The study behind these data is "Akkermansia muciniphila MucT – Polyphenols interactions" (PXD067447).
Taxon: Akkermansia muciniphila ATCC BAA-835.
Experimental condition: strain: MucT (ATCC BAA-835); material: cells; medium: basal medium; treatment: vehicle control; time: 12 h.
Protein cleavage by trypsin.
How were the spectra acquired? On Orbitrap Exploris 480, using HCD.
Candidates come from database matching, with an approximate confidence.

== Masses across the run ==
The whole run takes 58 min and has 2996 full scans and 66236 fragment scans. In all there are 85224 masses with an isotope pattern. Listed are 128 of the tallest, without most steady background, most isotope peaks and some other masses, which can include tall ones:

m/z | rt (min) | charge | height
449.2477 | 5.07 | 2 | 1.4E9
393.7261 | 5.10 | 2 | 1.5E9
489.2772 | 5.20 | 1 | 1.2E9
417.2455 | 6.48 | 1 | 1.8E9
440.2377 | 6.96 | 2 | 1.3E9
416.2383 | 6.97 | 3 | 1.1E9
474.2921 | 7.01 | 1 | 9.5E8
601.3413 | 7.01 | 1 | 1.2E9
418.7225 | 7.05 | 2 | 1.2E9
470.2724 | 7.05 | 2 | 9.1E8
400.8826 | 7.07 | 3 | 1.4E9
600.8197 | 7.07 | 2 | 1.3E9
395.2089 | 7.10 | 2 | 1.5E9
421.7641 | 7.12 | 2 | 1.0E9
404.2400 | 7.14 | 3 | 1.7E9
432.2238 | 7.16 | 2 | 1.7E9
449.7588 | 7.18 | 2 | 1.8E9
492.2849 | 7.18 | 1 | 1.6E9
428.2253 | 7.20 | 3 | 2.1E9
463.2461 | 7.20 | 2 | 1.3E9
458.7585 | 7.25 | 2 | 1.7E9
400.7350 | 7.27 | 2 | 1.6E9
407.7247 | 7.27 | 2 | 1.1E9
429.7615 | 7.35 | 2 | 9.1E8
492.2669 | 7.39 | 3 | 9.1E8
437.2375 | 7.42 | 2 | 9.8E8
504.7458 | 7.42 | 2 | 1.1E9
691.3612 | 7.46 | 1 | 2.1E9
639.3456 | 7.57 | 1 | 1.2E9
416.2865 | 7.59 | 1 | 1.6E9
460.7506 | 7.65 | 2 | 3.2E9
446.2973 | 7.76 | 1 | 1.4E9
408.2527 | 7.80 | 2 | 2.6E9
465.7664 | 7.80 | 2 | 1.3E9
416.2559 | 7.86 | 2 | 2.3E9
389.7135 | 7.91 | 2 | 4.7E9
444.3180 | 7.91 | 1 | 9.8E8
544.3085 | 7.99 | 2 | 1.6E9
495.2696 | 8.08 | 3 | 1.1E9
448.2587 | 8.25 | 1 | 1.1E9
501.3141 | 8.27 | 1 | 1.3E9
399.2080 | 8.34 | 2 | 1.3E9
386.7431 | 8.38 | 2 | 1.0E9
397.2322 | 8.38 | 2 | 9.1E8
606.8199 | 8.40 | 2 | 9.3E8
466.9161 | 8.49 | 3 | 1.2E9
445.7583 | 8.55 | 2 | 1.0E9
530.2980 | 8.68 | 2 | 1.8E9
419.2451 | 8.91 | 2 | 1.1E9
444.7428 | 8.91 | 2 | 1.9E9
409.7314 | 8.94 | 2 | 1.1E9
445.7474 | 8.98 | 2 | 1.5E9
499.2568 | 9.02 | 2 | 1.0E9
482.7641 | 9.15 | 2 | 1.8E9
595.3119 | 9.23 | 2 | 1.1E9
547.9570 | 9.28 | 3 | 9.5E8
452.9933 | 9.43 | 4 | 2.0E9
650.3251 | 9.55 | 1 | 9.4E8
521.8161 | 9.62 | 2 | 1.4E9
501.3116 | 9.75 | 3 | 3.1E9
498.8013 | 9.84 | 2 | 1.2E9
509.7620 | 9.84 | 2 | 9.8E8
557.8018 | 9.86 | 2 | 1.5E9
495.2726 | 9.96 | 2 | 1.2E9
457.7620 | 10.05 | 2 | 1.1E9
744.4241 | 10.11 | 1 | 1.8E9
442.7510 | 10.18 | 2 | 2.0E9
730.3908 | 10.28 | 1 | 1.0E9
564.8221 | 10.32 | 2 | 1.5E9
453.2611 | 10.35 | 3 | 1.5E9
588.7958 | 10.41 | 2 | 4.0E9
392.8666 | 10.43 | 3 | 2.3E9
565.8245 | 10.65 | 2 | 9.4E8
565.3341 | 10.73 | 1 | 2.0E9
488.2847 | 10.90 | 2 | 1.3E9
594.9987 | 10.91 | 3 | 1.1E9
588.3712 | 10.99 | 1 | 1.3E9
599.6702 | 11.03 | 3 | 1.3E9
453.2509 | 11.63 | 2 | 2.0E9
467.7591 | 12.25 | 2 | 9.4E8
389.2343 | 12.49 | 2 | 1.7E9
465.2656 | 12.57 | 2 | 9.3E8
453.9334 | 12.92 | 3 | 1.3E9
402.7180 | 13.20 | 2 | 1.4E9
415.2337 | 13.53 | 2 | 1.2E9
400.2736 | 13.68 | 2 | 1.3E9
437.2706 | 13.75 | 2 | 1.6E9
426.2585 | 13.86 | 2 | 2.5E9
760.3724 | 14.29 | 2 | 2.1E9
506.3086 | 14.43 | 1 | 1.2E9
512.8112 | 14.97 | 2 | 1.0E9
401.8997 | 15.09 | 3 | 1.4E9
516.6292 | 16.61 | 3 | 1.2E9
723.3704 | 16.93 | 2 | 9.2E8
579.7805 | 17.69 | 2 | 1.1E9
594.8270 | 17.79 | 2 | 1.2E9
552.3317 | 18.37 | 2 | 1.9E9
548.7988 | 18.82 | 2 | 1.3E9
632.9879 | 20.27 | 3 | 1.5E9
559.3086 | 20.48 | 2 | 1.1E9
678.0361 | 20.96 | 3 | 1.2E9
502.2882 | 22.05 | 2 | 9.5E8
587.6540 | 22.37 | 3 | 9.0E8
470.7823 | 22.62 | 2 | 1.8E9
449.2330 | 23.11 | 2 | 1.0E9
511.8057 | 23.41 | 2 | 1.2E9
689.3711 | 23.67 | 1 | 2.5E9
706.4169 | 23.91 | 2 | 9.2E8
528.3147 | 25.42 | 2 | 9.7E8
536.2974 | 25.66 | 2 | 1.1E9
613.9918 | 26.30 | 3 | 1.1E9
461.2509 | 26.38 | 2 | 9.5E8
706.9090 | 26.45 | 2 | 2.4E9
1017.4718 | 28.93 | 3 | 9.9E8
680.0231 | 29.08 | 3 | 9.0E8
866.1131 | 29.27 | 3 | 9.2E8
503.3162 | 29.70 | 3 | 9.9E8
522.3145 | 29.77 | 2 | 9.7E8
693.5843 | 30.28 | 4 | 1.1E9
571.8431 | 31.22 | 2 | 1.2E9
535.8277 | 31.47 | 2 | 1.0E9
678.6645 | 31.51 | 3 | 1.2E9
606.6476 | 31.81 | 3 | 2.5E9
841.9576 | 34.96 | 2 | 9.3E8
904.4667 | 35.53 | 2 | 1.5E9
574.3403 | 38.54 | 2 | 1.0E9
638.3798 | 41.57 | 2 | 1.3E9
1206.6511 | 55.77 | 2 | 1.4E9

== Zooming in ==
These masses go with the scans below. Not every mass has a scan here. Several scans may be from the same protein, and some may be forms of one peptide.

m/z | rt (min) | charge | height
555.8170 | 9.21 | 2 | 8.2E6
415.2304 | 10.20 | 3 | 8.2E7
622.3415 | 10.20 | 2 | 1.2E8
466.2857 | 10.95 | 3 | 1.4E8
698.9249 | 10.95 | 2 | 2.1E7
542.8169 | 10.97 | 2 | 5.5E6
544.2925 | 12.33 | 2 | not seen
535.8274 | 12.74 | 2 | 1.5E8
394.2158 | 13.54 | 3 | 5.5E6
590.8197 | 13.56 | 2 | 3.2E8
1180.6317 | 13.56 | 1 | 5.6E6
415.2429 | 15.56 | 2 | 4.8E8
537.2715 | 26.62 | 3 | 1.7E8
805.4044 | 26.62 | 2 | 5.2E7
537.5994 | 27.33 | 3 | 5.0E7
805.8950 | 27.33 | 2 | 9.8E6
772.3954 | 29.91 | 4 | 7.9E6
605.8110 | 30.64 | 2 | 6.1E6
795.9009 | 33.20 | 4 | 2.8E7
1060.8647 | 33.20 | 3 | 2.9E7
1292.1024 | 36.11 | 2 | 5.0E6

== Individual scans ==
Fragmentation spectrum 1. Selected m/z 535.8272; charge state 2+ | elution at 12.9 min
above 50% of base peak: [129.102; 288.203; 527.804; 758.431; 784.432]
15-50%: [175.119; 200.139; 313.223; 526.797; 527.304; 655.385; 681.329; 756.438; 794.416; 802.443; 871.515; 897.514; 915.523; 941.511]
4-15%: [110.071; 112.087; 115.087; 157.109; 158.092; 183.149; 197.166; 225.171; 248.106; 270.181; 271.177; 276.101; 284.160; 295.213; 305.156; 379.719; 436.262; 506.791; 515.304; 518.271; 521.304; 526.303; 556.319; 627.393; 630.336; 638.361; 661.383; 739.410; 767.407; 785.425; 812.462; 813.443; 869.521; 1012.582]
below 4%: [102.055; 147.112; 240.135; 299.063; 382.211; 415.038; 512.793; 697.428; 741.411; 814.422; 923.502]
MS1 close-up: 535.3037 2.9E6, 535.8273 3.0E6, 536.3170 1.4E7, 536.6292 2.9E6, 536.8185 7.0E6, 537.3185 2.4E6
Ion assignments:
| m/z | ion |
|---|---|
| 147.112 | y1 |
| 661.383 | y6 |
| 758.431 | y7 |
| 379.719 | y7^2 |
| 871.515 | y8 |
| 436.262 | y8^2 |
| 200.139 | b2 |
| 313.223 | b3 |
| 129.102 | y1-18 |
| 284.160 | y3-17 |
| 741.411 | y7-17 |
| 295.213 | b3-18 |
| 112.087 | R-17 immonium |
First choice: AKLPGFRPGK (90%)
From: Trigger factor (tig, B2UQZ3)

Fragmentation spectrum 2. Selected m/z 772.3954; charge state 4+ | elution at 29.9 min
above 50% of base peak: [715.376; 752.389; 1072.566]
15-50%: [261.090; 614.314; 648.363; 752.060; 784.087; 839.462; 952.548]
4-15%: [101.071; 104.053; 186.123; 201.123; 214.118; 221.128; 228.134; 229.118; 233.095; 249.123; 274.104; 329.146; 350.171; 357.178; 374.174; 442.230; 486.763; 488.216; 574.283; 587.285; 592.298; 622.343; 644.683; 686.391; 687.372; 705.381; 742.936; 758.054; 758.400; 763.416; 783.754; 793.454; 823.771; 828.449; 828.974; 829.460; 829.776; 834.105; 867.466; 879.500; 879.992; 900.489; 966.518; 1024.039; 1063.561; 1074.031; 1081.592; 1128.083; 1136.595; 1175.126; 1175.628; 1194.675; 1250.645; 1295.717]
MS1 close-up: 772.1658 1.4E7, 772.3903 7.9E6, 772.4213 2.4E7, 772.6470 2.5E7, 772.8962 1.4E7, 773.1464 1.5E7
Ion assignments:
| m/z | ion |
|---|---|
| 486.763 | y9^2 |
| 622.343 | y12^2 |
| 686.391 | y13^2 |
| 742.936 | y14^2 |
| 793.454 | y15^2 |
| 828.974 | y16^2 |
| 879.500 | y17^2 |
| 966.518 | y18^2 |
| 644.683 | y18^3 |
| 1024.039 | y19^2 |
| 1072.566 | y20^2 |
| 715.376 | y20^3 |
| 1136.595 | y21^2 |
| 758.054 | y21^3 |
| 1250.645 | y23^2 |
| 834.105 | y23^3 |
| 261.090 | b2 |
| 374.174 | b3 |
| 488.216 | b4 |
| 587.285 | b5 |
| 1063.561 | y20-18^2 |
| 1128.083 | y21-17^2 |
| 233.095 | a2 |
| 186.123 | internal NV-28 |
| 201.123 | internal SI |
| 214.118 | internal NV |
| 228.134 | internal IN |
| 229.118 | internal DI |
| 329.146 | internal NVD |
| 357.178 | internal EIN |
| 442.230 | internal INVD |
| 101.071 | Q immonium |
| 104.053 | M immonium |
First choice: MEINVDIQPDC[Propionamide]TATLKASIPAETTAARR (90%)
From: Trigger factor (tig, B2UQZ3)

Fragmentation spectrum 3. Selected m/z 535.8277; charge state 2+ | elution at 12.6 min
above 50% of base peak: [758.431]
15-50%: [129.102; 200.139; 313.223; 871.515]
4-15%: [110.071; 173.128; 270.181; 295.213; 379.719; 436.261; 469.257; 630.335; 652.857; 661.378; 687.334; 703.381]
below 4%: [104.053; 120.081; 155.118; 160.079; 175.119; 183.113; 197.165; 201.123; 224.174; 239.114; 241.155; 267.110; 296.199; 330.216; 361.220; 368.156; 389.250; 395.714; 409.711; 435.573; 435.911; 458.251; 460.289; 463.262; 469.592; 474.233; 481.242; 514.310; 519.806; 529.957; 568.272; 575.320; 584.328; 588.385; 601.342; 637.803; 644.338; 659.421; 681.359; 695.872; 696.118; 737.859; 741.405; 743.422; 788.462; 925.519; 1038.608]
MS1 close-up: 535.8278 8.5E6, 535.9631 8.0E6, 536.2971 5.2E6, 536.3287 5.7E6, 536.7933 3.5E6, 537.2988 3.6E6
The same precursor as scan 1 and at about the same time. The peaks in common include scan 1's b2, b3, y6, y7, y7^2, y8 and y8^2.
Ion assignments:
| m/z | ion |
|---|---|
| 661.378 | y6 |
| 758.431 | y7 |
| 379.719 | y7^2 |
| 871.515 | y8 |
| 436.261 | y8^2 |
| 200.139 | b2 |
| 313.223 | b3 |
| 129.102 | y1-18 |
| 741.405 | y7-17 |
| 183.113 | b2-17 |
| 295.213 | b3-18 |
| 296.199 | b3-17 |
| 458.251 | internal PGFR |
| 120.081 | F immonium |
First choice: AKLPGFRPGK (90%)
From: Trigger factor (tig, B2UQZ3)
Looks chimeric with: SITHELHEAKAITR [z=3] - y1 175.119, b2 201.123, y3 389.250, y4 460.289, b5 568.272, y5 588.385, y6 659.421, b6 681.359, y7 788.462, y8 925.519, y9 1038.608

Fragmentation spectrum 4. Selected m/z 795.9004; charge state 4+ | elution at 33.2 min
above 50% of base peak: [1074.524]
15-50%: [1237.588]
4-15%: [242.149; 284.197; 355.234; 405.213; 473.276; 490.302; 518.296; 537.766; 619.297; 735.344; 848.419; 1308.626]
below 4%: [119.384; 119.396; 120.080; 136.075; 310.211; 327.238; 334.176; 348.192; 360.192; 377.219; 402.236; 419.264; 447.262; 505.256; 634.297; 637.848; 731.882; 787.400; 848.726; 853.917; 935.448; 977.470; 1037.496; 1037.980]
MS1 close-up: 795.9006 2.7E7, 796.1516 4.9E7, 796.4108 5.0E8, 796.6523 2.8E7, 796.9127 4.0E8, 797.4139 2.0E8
Ion assignments:
| m/z | ion |
|---|---|
| 637.848 | y11^2 |
| 731.882 | y13^2 |
| 853.917 | y15^2 |
| 935.448 | y16^2 |
| 1037.496 | y18^2 |
| 355.234 | b3 |
| 787.400 | y14-18^2 |
| 327.238 | a3 |
| 120.080 | F immonium |
| 136.075 | Y immonium |
First choice: LLQVLAPDEQGFYDEGMGETNEKIDKLK (60%) / anything else (40%)
From: Rubrerythrin diiron-binding domain-containing protein (Amuc_2055, B2UP94), if the peptide is right
Looks chimeric with: LGIAYPEITEMQAR [z=2] - b3 284.197, y4 505.256, b5 518.296, y5 634.297, y6 735.344, y8 977.470, y9 1074.524, y10 1237.588, y11 1308.626

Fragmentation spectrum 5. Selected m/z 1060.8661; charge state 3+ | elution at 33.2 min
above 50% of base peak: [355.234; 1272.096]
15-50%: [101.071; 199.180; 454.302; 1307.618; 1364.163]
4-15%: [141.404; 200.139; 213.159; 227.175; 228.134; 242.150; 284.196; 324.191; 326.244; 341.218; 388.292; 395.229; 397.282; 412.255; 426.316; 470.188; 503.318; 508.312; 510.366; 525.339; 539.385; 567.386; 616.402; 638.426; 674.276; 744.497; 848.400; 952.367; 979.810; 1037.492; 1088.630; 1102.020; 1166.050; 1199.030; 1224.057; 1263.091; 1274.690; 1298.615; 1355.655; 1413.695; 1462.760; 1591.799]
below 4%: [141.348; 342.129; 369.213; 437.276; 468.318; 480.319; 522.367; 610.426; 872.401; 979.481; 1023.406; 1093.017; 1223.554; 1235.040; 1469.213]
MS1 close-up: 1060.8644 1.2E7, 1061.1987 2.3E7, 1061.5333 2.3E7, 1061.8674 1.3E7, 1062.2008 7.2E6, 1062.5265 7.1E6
Ion assignments:
| m/z | ion |
|---|---|
| 388.292 | y3 |
| 503.318 | y4 |
| 616.402 | y5 |
| 744.497 | y6 |
| 437.276 | y7^2 |
| 1088.630 | y9 |
| 1274.690 | y11 |
| 1462.760 | y13 |
| 1591.799 | y14 |
| 1037.492 | y18^2 |
| 1166.050 | y20^2 |
| 1223.554 | y21^2 |
| 227.175 | b2 |
| 355.234 | b3 |
| 454.302 | b4 |
| 567.386 | b5 |
| 638.426 | b6 |
| 1093.017 | y19-17^2 |
| 199.180 | a2 |
| 610.426 | a6 |
| 200.139 | internal QV-28 |
| 213.159 | internal VL |
| 228.134 | internal QV |
| 242.150 | internal LQ |
| 284.196 | internal VLA |
| 341.218 | internal LQV |
| 342.129 | internal PDE |
| 412.255 | internal QVLA |
| 470.188 | internal PDEQ |
| 674.276 | internal PDEQGF |
| 101.071 | Q immonium |
| 1224.057 | y21^2 M+1 |
First choice: LLQVLAPDEQGFYDEGMGETNEKIDKLK (99%)
From: Rubrerythrin diiron-binding domain-containing protein (Amuc_2055, B2UP94)

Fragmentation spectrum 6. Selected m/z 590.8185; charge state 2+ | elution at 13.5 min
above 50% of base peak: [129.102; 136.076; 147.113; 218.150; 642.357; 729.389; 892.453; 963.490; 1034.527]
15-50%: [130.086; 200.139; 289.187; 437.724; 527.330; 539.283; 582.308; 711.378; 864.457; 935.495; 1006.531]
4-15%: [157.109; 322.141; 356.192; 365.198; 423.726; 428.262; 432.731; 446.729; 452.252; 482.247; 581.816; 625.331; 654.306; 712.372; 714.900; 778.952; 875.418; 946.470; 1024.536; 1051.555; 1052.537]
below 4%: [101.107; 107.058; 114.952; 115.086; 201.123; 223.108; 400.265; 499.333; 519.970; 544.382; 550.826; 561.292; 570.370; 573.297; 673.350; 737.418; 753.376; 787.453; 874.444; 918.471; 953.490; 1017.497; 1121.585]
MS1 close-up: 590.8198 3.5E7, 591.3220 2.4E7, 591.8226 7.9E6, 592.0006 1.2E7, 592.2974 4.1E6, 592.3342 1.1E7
Ion assignments:
| m/z | ion |
|---|---|
| 147.113 | y1 |
| 218.150 | y2 |
| 289.187 | y3 |
| 452.252 | y4 |
| 539.283 | y5 |
| 654.306 | y6 |
| 753.376 | y7 |
| 953.490 | y9 |
| 1024.536 | y10 |
| 428.262 | b4 |
| 527.330 | b5 |
| 642.357 | b6 |
| 729.389 | b7 |
| 365.198 | b7^2 |
| 892.453 | b8 |
| 446.729 | b8^2 |
| 963.490 | b9 |
| 482.247 | b9^2 |
| 1034.527 | b10 |
| 129.102 | y1-18 |
| 130.086 | y1-17 |
| 200.139 | y2-18 |
| 201.123 | y2-17 |
| 625.331 | b6-17 |
| 711.378 | b7-18 |
| 356.192 | b7-18^2 |
| 874.444 | b8-18 |
| 875.418 | b8-17 |
| 437.724 | b8-18^2 |
| 946.470 | b9-17 |
| 1017.497 | b10-17 |
| 400.265 | a4 |
| 499.333 | a5 |
| 864.457 | a8 |
| 935.495 | a9 |
| 1006.531 | a10 |
| 581.816 | p-18^2 |
| 582.308 | p-17^2 |
| 322.141 | internal SYA |
| 101.107 | K immonium |
| 136.076 | Y immonium |
First choice: RASIVDSYAAK (99%)
From: Trigger factor (tig, B2UQZ3)

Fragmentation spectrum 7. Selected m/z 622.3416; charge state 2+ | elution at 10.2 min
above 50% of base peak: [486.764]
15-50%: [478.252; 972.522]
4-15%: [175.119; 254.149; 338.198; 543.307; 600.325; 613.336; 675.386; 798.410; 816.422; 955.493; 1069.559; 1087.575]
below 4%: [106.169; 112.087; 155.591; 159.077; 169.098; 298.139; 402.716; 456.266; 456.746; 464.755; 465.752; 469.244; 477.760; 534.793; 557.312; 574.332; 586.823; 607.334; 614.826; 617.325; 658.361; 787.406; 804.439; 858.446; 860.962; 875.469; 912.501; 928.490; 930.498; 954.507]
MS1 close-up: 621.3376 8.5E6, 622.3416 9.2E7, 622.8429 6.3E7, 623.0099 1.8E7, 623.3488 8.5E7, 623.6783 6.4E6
Ion assignments:
| m/z | ion |
|---|---|
| 175.119 | y1 |
| 675.386 | y6 |
| 338.198 | y6^2 |
| 804.439 | y7 |
| 402.716 | y7^2 |
| 875.469 | y8 |
| 972.522 | y9 |
| 486.764 | y9^2 |
| 543.307 | y10^2 |
| 586.823 | y11^2 |
| 159.077 | b2 |
| 1069.559 | b11 |
| 456.266 | y4-17 |
| 557.312 | y5-17 |
| 658.361 | y6-17 |
| 787.406 | y7-17 |
| 858.446 | y8-17 |
| 954.507 | y9-18 |
| 955.493 | y9-17 |
| 477.760 | y9-18^2 |
| 478.252 | y9-17^2 |
| 534.793 | y10-17^2 |
| 254.149 | b3-18 |
| 613.336 | p-18^2 |
| 169.098 | internal PA |
| 298.139 | internal PAE |
| 112.087 | R-17 immonium |
First choice: ASIPAETTAARR (99%)
From: Trigger factor (tig, B2UQZ3)

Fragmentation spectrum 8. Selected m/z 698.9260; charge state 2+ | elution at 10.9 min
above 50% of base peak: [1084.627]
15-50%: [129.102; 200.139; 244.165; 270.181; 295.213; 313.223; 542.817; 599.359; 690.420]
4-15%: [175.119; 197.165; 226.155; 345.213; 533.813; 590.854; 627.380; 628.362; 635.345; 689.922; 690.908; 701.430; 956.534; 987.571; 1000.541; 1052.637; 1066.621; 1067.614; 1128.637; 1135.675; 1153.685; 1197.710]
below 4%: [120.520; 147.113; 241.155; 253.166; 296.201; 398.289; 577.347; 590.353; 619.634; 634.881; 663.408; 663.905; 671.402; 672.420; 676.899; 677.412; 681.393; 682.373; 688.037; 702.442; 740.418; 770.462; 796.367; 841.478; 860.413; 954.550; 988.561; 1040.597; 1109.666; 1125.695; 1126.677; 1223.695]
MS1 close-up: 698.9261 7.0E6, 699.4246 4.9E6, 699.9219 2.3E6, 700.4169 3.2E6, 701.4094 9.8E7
Against scan 3, this peptide measures about 326.20 Da heavier. Recurring here: that scan's b2 and b3. Shifted by that mass, divided by the ion's charge: that scan's y6 to 987.571 (y9 here), y7 to 1084.627 (y10 here), y7^2 to 542.817 (y10^2 here), y8 to 1197.710 (y11 here), y8^2 to 599.359 (y11^2 here).
Ion assignments:
| m/z | ion |
|---|---|
| 147.113 | y1 |
| 244.165 | y2 |
| 345.213 | y3 |
| 627.380 | y6 |
| 987.571 | y9 |
| 1084.627 | y10 |
| 542.817 | y10^2 |
| 1197.710 | y11 |
| 599.359 | y11^2 |
| 663.408 | y12^2 |
| 200.139 | b2 |
| 313.223 | b3 |
| 770.462 | b7 |
| 1052.637 | b10 |
| 1153.685 | b11 |
| 577.347 | b11^2 |
| 129.102 | y1-18 |
| 226.155 | y2-18 |
| 1066.621 | y10-18 |
| 533.813 | y10-18^2 |
| 590.353 | y11-18^2 |
| 295.213 | b3-18 |
| 1135.675 | b11-18 |
| 1125.695 | a11 |
| 689.922 | p-18^2 |
| 590.854 | y11-18^2 M+1 |
| 663.905 | y12^2 M+1 |
| 690.420 | p-18^2 M+1 |
First choice: AKLPGFRPGKTPK (99%)
From: Trigger factor (tig, B2UQZ3)
Looks chimeric with: LRKPSDSVIVQR [z=2] - y1 175.119, b3 398.289, y6 701.430, y9 1000.541, y10 1128.637

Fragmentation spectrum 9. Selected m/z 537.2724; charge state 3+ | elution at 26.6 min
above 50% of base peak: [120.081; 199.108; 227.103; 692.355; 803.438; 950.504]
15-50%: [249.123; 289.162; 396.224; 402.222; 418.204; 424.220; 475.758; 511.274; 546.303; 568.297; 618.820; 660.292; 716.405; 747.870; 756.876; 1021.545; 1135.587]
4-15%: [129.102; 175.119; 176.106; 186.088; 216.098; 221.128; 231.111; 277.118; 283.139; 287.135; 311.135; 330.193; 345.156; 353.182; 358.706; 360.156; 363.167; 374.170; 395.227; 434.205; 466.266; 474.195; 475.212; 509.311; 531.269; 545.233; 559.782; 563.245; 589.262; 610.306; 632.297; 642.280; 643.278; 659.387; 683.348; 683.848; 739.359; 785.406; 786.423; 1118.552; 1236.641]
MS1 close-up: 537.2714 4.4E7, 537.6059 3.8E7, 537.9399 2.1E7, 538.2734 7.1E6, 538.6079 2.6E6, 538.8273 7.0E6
Ion assignments:
| m/z | ion |
|---|---|
| 175.119 | y1 |
| 289.162 | y2 |
| 418.204 | y3 |
| 546.303 | y4 |
| 659.387 | y5 |
| 330.193 | y5^2 |
| 716.405 | y6 |
| 358.706 | y6^2 |
| 803.438 | y7 |
| 402.222 | y7^2 |
| 950.504 | y8 |
| 475.758 | y8^2 |
| 1021.545 | y9 |
| 511.274 | y9^2 |
| 1135.587 | y10 |
| 568.297 | y10^2 |
| 1236.641 | y11 |
| 618.820 | y11^2 |
| 692.355 | y12^2 |
| 756.876 | y13^2 |
| 227.103 | b2 |
| 374.170 | b3 |
| 589.262 | b5 |
| 1118.552 | y10-17 |
| 559.782 | y10-17^2 |
| 610.306 | y11-17^2 |
| 683.348 | y12-18^2 |
| 747.870 | y13-18^2 |
| 643.278 | b6-17 |
| 199.108 | a2 |
| 531.269 | p-18^3 |
| 186.088 | internal NA |
| 216.098 | internal TN |
| 221.128 | internal FT-28 |
| 231.111 | internal FT-18 |
| 249.123 | internal FT |
| 277.118 | internal EF |
| 287.135 | internal TNA |
| 345.156 | internal FTN-18 |
| 363.167 | internal FTN |
| 434.205 | internal FTNA |
| 120.081 | F immonium |
| 683.848 | y12-18^2 M+1 |
First choice: PEFTNAFSGLKENR (99%)
From: Rubrerythrin diiron-binding domain-containing protein (Amuc_2055, B2UP94)

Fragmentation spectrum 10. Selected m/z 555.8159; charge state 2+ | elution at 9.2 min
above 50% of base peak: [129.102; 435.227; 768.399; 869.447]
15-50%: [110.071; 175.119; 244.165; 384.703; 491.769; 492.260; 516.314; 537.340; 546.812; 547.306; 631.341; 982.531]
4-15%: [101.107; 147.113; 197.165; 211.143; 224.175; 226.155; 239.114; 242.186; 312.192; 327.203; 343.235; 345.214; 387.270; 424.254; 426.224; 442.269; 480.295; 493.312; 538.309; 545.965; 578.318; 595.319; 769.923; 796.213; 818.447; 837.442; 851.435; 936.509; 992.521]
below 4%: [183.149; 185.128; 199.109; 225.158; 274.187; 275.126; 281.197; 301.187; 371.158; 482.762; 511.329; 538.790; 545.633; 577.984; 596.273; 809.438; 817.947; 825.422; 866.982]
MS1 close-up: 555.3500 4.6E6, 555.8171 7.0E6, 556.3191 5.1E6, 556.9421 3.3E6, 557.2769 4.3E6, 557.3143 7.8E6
Ion assignments:
| m/z | ion |
|---|---|
| 175.119 | y1 |
| 274.187 | y2 |
| 387.270 | y3 |
| 516.314 | y4 |
| 631.341 | y5 |
| 768.399 | y6 |
| 384.703 | y6^2 |
| 869.447 | y7 |
| 435.227 | y7^2 |
| 982.531 | y8 |
| 491.769 | y8^2 |
| 242.186 | b2 |
| 343.235 | b3 |
| 480.295 | b4 |
| 595.319 | b5 |
| 837.442 | b7 |
| 936.509 | b8 |
| 851.435 | y7-18 |
| 426.224 | y7-18^2 |
| 482.762 | y8-18^2 |
| 224.175 | b2-18 |
| 225.158 | b2-17 |
| 101.107 | a1 |
| 546.812 | p-18^2 |
| 547.306 | p-17^2 |
| 239.114 | internal TH |
| 110.071 | H immonium |
First choice: KLTHDELVR (99%)
From: a variant or close relative of Rubrerythrin diiron-binding domain-containing protein (Amuc_2055, B2UP94)

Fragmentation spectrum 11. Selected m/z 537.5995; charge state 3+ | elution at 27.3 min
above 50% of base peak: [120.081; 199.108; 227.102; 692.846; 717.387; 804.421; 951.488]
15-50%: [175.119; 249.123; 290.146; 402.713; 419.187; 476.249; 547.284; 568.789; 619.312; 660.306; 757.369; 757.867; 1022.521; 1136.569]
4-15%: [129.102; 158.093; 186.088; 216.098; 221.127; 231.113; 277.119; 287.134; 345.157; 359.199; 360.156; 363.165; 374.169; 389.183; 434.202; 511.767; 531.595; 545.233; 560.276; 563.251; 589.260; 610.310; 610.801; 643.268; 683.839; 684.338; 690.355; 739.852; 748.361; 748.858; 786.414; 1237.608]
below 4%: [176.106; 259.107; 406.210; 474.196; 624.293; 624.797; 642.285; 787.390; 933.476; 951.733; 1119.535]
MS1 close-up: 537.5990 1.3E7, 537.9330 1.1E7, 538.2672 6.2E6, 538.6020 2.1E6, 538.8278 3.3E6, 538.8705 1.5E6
Ion assignments:
| m/z | ion |
|---|---|
| 175.119 | y1 |
| 290.146 | y2 |
| 419.187 | y3 |
| 547.284 | y4 |
| 717.387 | y6 |
| 359.199 | y6^2 |
| 804.421 | y7 |
| 402.713 | y7^2 |
| 951.488 | y8 |
| 476.249 | y8^2 |
| 1022.521 | y9 |
| 511.767 | y9^2 |
| 1136.569 | y10 |
| 568.789 | y10^2 |
| 1237.608 | y11 |
| 619.312 | y11^2 |
| 692.846 | y12^2 |
| 757.369 | y13^2 |
| 227.102 | b2 |
| 374.169 | b3 |
| 589.260 | b5 |
| 660.306 | b6 |
| 158.093 | y1-17 |
| 786.414 | y7-18 |
| 787.390 | y7-17 |
| 933.476 | y8-18 |
| 1119.535 | y10-17 |
| 560.276 | y10-17^2 |
| 610.310 | y11-18^2 |
| 610.801 | y11-17^2 |
| 683.839 | y12-18^2 |
| 684.338 | y12-17^2 |
| 748.361 | y13-18^2 |
| 748.858 | y13-17^2 |
| 642.285 | b6-18 |
| 643.268 | b6-17 |
| 199.108 | a2 |
| 531.595 | p-18^3 |
| 186.088 | internal NA |
| 216.098 | internal TN |
| 221.127 | internal FT-28 |
| 231.113 | internal FT-18 |
| 249.123 | internal FT |
| 259.107 | internal EF-18 |
| 277.119 | internal EF |
| 287.134 | internal TNA |
| 345.157 | internal FTN-18 |
| 363.165 | internal FTN |
| 434.202 | internal FTNA |
| 120.081 | F immonium |
| 757.867 | y13^2 M+1 |
First choice: PEFTNAFSGLKEDR (99%)
From: Rubrerythrin diiron-binding domain-containing protein (Amuc_2055, B2UP94) (or a close relative)

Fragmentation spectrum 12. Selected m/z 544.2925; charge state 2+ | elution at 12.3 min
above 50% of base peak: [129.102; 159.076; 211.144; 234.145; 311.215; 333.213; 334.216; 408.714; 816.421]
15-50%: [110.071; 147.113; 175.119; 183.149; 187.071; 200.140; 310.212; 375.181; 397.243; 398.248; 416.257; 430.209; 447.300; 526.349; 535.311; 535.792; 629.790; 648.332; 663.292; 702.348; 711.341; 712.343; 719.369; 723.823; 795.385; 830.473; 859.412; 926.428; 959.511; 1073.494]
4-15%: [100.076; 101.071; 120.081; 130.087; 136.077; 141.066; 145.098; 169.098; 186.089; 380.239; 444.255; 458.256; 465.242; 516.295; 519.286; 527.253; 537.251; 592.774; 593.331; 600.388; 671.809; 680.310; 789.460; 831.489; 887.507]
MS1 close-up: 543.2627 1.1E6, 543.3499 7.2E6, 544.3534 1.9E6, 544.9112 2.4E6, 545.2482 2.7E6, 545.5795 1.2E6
Against scan 7, this peptide measures about 156.10 Da lighter. The peaks in common include that scan's b2 and y1. Moved by the same mass, divided by the ion's charge: scan 7's y6 to 519.286 (y5 here), y7 to 648.332 (y6 here), y8 to 719.369 (y7 here), y9 to 816.421 (y8 here), y9^2 to 408.714 (y8^2 here).
Ion assignments:
| m/z | ion |
|---|---|
| 175.119 | y1 |
| 519.286 | y5 |
| 648.332 | y6 |
| 719.369 | y7 |
| 816.421 | y8 |
| 408.714 | y8^2 |
| 159.076 | b2 |
| 702.348 | y7-17 |
| 141.066 | b2-18 |
First choice: ASIPAETTAAR (99%)
From: Trigger factor (tig, B2UQZ3)

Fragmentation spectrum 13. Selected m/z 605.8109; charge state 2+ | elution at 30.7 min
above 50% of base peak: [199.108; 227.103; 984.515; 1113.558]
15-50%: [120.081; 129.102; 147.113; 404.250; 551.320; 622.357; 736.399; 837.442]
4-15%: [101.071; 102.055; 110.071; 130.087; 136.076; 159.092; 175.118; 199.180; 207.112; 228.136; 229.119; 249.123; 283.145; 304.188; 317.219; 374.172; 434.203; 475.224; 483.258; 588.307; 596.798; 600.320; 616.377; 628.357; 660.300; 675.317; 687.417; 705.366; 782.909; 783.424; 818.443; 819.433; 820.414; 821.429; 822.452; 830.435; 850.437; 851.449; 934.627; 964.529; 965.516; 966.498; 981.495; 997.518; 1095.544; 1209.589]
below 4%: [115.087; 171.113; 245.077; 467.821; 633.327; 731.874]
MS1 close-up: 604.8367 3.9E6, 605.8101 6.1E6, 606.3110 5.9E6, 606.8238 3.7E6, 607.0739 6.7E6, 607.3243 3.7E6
Compared with scan 9, the neutral mass is about 399.19 Da lighter. Shared peaks include scan 9's b2 and b3. Shifted by that mass: that scan's y4 to 147.113 (y1 here), y6 to 317.219 (y3 here), y7 to 404.250 (y4 here), y8 to 551.320 (y5 here), y9 to 622.357 (y6 here).
Ion assignments:
| m/z | ion |
|---|---|
| 147.113 | y1 |
| 317.219 | y3 |
| 404.250 | y4 |
| 551.320 | y5 |
| 622.357 | y6 |
| 736.399 | y7 |
| 837.442 | y8 |
| 984.515 | y9 |
| 1113.558 | y10 |
| 227.103 | b2 |
| 374.172 | b3 |
| 475.224 | b4 |
| 660.300 | b6 |
| 129.102 | y1-18 |
| 130.087 | y1-17 |
| 819.433 | y8-18 |
| 820.414 | y8-17 |
| 966.498 | y9-18 |
| 1095.544 | y10-18 |
| 199.108 | a2 |
| 596.798 | p-18^2 |
| 171.113 | internal GL |
| 249.123 | internal FT |
| 434.203 | internal FTNA |
| 102.055 | E immonium |
| 120.081 | F immonium |
First choice: PEFTNAFSGLK (99%)
From: Rubrerythrin diiron-binding domain-containing protein (Amuc_2055, B2UP94)

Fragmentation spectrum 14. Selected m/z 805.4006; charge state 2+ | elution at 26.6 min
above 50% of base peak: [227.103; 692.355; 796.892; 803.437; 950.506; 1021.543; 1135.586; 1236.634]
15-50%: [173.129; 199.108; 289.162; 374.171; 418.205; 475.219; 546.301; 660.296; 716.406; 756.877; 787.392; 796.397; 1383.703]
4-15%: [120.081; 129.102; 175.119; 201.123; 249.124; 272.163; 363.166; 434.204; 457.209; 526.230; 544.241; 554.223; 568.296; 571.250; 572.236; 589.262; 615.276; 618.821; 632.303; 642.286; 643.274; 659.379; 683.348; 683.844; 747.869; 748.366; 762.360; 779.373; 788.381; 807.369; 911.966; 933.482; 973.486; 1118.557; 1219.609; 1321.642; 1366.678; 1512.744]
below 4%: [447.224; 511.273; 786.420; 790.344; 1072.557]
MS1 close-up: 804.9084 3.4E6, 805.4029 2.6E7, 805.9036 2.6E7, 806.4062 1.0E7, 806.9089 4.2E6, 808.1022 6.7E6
The same neutral mass as scan 9, at another charge and at about the same time. The peaks in common include scan 9's y9, y9^2, y10, y10^2, y11, y11^2, y12^2 and y13^2.
Ion assignments:
| m/z | ion |
|---|---|
| 175.119 | y1 |
| 289.162 | y2 |
| 418.205 | y3 |
| 546.301 | y4 |
| 659.379 | y5 |
| 716.406 | y6 |
| 803.437 | y7 |
| 950.506 | y8 |
| 1021.543 | y9 |
| 511.273 | y9^2 |
| 1135.586 | y10 |
| 568.296 | y10^2 |
| 1236.634 | y11 |
| 618.821 | y11^2 |
| 1383.703 | y12 |
| 692.355 | y12^2 |
| 1512.744 | y13 |
| 756.877 | y13^2 |
| 227.103 | b2 |
| 374.171 | b3 |
| 475.219 | b4 |
| 589.262 | b5 |
| 660.296 | b6 |
| 807.369 | b7 |
| 1321.642 | b12 |
| 933.482 | y8-17 |
| 1118.557 | y10-17 |
| 1219.609 | y11-17 |
| 1366.678 | y12-17 |
| 683.348 | y12-18^2 |
| 683.844 | y12-17^2 |
| 747.869 | y13-18^2 |
| 748.366 | y13-17^2 |
| 457.209 | b4-18 |
| 571.250 | b5-18 |
| 572.236 | b5-17 |
| 642.286 | b6-18 |
| 643.274 | b6-17 |
| 790.344 | b7-17 |
| 199.108 | a2 |
| 447.224 | a4 |
| 632.303 | a6 |
| 779.373 | a7 |
| 796.397 | p-18^2 |
| 796.892 | p-17^2 |
| 249.124 | internal FT |
| 363.166 | internal FTN |
| 434.204 | internal FTNA |
| 120.081 | F immonium |
First choice: PEFTNAFSGLKENR (99%)
From: Rubrerythrin diiron-binding domain-containing protein (Amuc_2055, B2UP94)

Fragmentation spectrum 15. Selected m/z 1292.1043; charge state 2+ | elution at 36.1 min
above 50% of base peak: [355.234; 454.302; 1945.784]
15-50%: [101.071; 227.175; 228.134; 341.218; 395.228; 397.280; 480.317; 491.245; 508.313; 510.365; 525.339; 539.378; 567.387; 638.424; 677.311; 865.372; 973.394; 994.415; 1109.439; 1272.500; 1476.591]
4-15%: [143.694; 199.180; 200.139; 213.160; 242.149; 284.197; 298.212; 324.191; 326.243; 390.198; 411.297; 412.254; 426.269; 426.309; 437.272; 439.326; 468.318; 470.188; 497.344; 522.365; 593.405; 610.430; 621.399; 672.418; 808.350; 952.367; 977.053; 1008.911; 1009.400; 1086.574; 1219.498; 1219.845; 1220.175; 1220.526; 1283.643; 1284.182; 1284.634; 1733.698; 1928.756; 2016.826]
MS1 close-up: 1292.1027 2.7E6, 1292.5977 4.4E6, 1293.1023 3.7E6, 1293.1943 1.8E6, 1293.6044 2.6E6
Against scan 5, this peptide measures about 597.38 Da lighter. The peaks in common include scan 5's b2, b3, b4, b5 and b6. Shifted by that mass: that scan's y9 to 491.245 (y4 here), y11 to 677.311 (y6 here), y13 to 865.372 (y8 here), y14 to 994.415 (y9 here).
Ion assignments:
| m/z | ion |
|---|---|
| 390.198 | y3 |
| 491.245 | y4 |
| 677.311 | y6 |
| 808.350 | y7 |
| 865.372 | y8 |
| 994.415 | y9 |
| 1109.439 | y10 |
| 1272.500 | y11 |
| 1476.591 | y13 |
| 1733.698 | y15 |
| 1945.784 | y17 |
| 973.394 | y17^2 |
| 2016.826 | y18 |
| 1008.911 | y18^2 |
| 227.175 | b2 |
| 355.234 | b3 |
| 454.302 | b4 |
| 567.387 | b5 |
| 638.424 | b6 |
| 1928.756 | y17-17 |
| 437.272 | b4-17 |
| 621.399 | b6-17 |
| 199.180 | a2 |
| 426.309 | a4 |
| 610.430 | a6 |
| 200.139 | internal QV-28 |
| 213.160 | internal VL |
| 228.134 | internal QV |
| 242.149 | internal LQ |
| 284.197 | internal VLA |
| 341.218 | internal LQV |
| 412.254 | internal QVLA |
| 470.188 | internal PDEQ |
| 101.071 | Q immonium |
First choice: LLQVLAPDEQGFYDEGMGETNEK (99%)
From: Rubrerythrin diiron-binding domain-containing protein (Amuc_2055, B2UP94)

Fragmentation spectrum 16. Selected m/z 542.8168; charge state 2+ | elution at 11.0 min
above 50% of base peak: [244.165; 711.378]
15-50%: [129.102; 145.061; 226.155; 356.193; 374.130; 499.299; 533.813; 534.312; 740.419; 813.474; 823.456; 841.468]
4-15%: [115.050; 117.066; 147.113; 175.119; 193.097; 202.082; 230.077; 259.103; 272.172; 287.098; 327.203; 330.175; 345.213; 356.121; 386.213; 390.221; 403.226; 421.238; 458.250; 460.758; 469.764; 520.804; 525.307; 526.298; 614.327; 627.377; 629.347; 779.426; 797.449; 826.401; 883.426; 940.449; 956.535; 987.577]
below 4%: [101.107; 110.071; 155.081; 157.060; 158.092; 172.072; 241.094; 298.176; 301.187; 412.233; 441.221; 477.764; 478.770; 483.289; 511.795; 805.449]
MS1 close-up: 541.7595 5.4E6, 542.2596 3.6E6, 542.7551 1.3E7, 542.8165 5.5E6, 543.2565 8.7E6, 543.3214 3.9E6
Relative to scan 8, this peptide measures about 312.22 Da lighter. The two peak together, so the shorter may have broken off the longer in the ion source. The peaks in common include scan 8's y1, y2, y3, y6 and y9. Shifted by that mass, divided by the ion's charge: scan 8's b7 to 458.250 (b4 here), b10 to 740.419 (b7 here), b11 to 841.468 (b8 here), b11^2 to 421.238 (b8^2 here).
Ion assignments:
| m/z | ion |
|---|---|
| 147.113 | y1 |
| 244.165 | y2 |
| 345.213 | y3 |
| 627.377 | y6 |
| 987.577 | y9 |
| 155.081 | b2 |
| 458.250 | b4 |
| 740.419 | b7 |
| 841.468 | b8 |
| 421.238 | b8^2 |
| 469.764 | b9^2 |
| 129.102 | y1-18 |
| 226.155 | y2-18 |
| 327.203 | y3-18 |
| 441.221 | b4-17 |
| 823.456 | b8-18 |
| 412.233 | b8-18^2 |
| 460.758 | b9-18^2 |
| 813.474 | a8 |
| 533.813 | p-18^2 |
| 101.107 | K immonium |
| 534.312 | p-18^2 M+1 |
First choice: PGFRPGKTPK (99%)
From: Trigger factor (tig, B2UQZ3)

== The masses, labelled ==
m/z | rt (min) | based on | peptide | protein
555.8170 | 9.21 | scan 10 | KLTHDELVR | a variant or close relative of Rubrerythrin diiron-binding domain-containing protein (B2UP94)
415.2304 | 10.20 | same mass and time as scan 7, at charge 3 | ASIPAETTAARR | tig
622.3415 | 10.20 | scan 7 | ASIPAETTAARR | tig
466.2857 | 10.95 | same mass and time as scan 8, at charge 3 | AKLPGFRPGKTPK | tig
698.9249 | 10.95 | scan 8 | AKLPGFRPGKTPK | tig
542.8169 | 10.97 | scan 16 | PGFRPGKTPK | tig
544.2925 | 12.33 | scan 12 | ASIPAETTAAR | tig
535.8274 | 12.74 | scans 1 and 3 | AKLPGFRPGK | tig
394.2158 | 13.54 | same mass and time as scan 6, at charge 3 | RASIVDSYAAK | tig
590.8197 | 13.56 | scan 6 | RASIVDSYAAK | tig
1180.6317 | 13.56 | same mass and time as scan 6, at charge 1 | RASIVDSYAAK | tig
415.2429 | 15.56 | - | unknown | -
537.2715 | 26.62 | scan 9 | PEFTNAFSGLKENR | Rubrerythrin diiron-binding domain-containing protein (B2UP94)
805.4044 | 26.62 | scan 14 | PEFTNAFSGLKENR | Rubrerythrin diiron-binding domain-containing protein (B2UP94)
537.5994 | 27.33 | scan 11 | PEFTNAFSGLKEDR | Rubrerythrin diiron-binding domain-containing protein (B2UP94) (or a close relative)
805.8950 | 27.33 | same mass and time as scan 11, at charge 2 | PEFTNAFSGLKEDR | Rubrerythrin diiron-binding domain-containing protein (B2UP94) (or a close relative)
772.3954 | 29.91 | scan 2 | MEINVDIQPDC[Propionamide]TATLKASIPAETTAARR | tig
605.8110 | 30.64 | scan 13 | PEFTNAFSGLK | Rubrerythrin diiron-binding domain-containing protein (B2UP94)
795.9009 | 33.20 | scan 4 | LLQVLAPDEQGFYDEGMGETNEKIDKLK (uncertain) | Rubrerythrin diiron-binding domain-containing protein (B2UP94), if the peptide is right
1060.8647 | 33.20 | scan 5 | LLQVLAPDEQGFYDEGMGETNEKIDKLK | Rubrerythrin diiron-binding domain-containing protein (B2UP94)
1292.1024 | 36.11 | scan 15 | LLQVLAPDEQGFYDEGMGETNEK | Rubrerythrin diiron-binding domain-containing protein (B2UP94)

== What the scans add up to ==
- Scans 1, 2, 3, 6, 7, 8, 12 and 16: 7 peptides of Trigger factor (tig, B2UQZ3). These scans cover residues 1-51 of its 436 residues.
- Scans 5, 9, 10, 11, 13, 14 and 15: 6 peptides of Rubrerythrin diiron-binding domain-containing protein (Amuc_2055, B2UP94) or of its close relatives. Scan 4 may belong here too.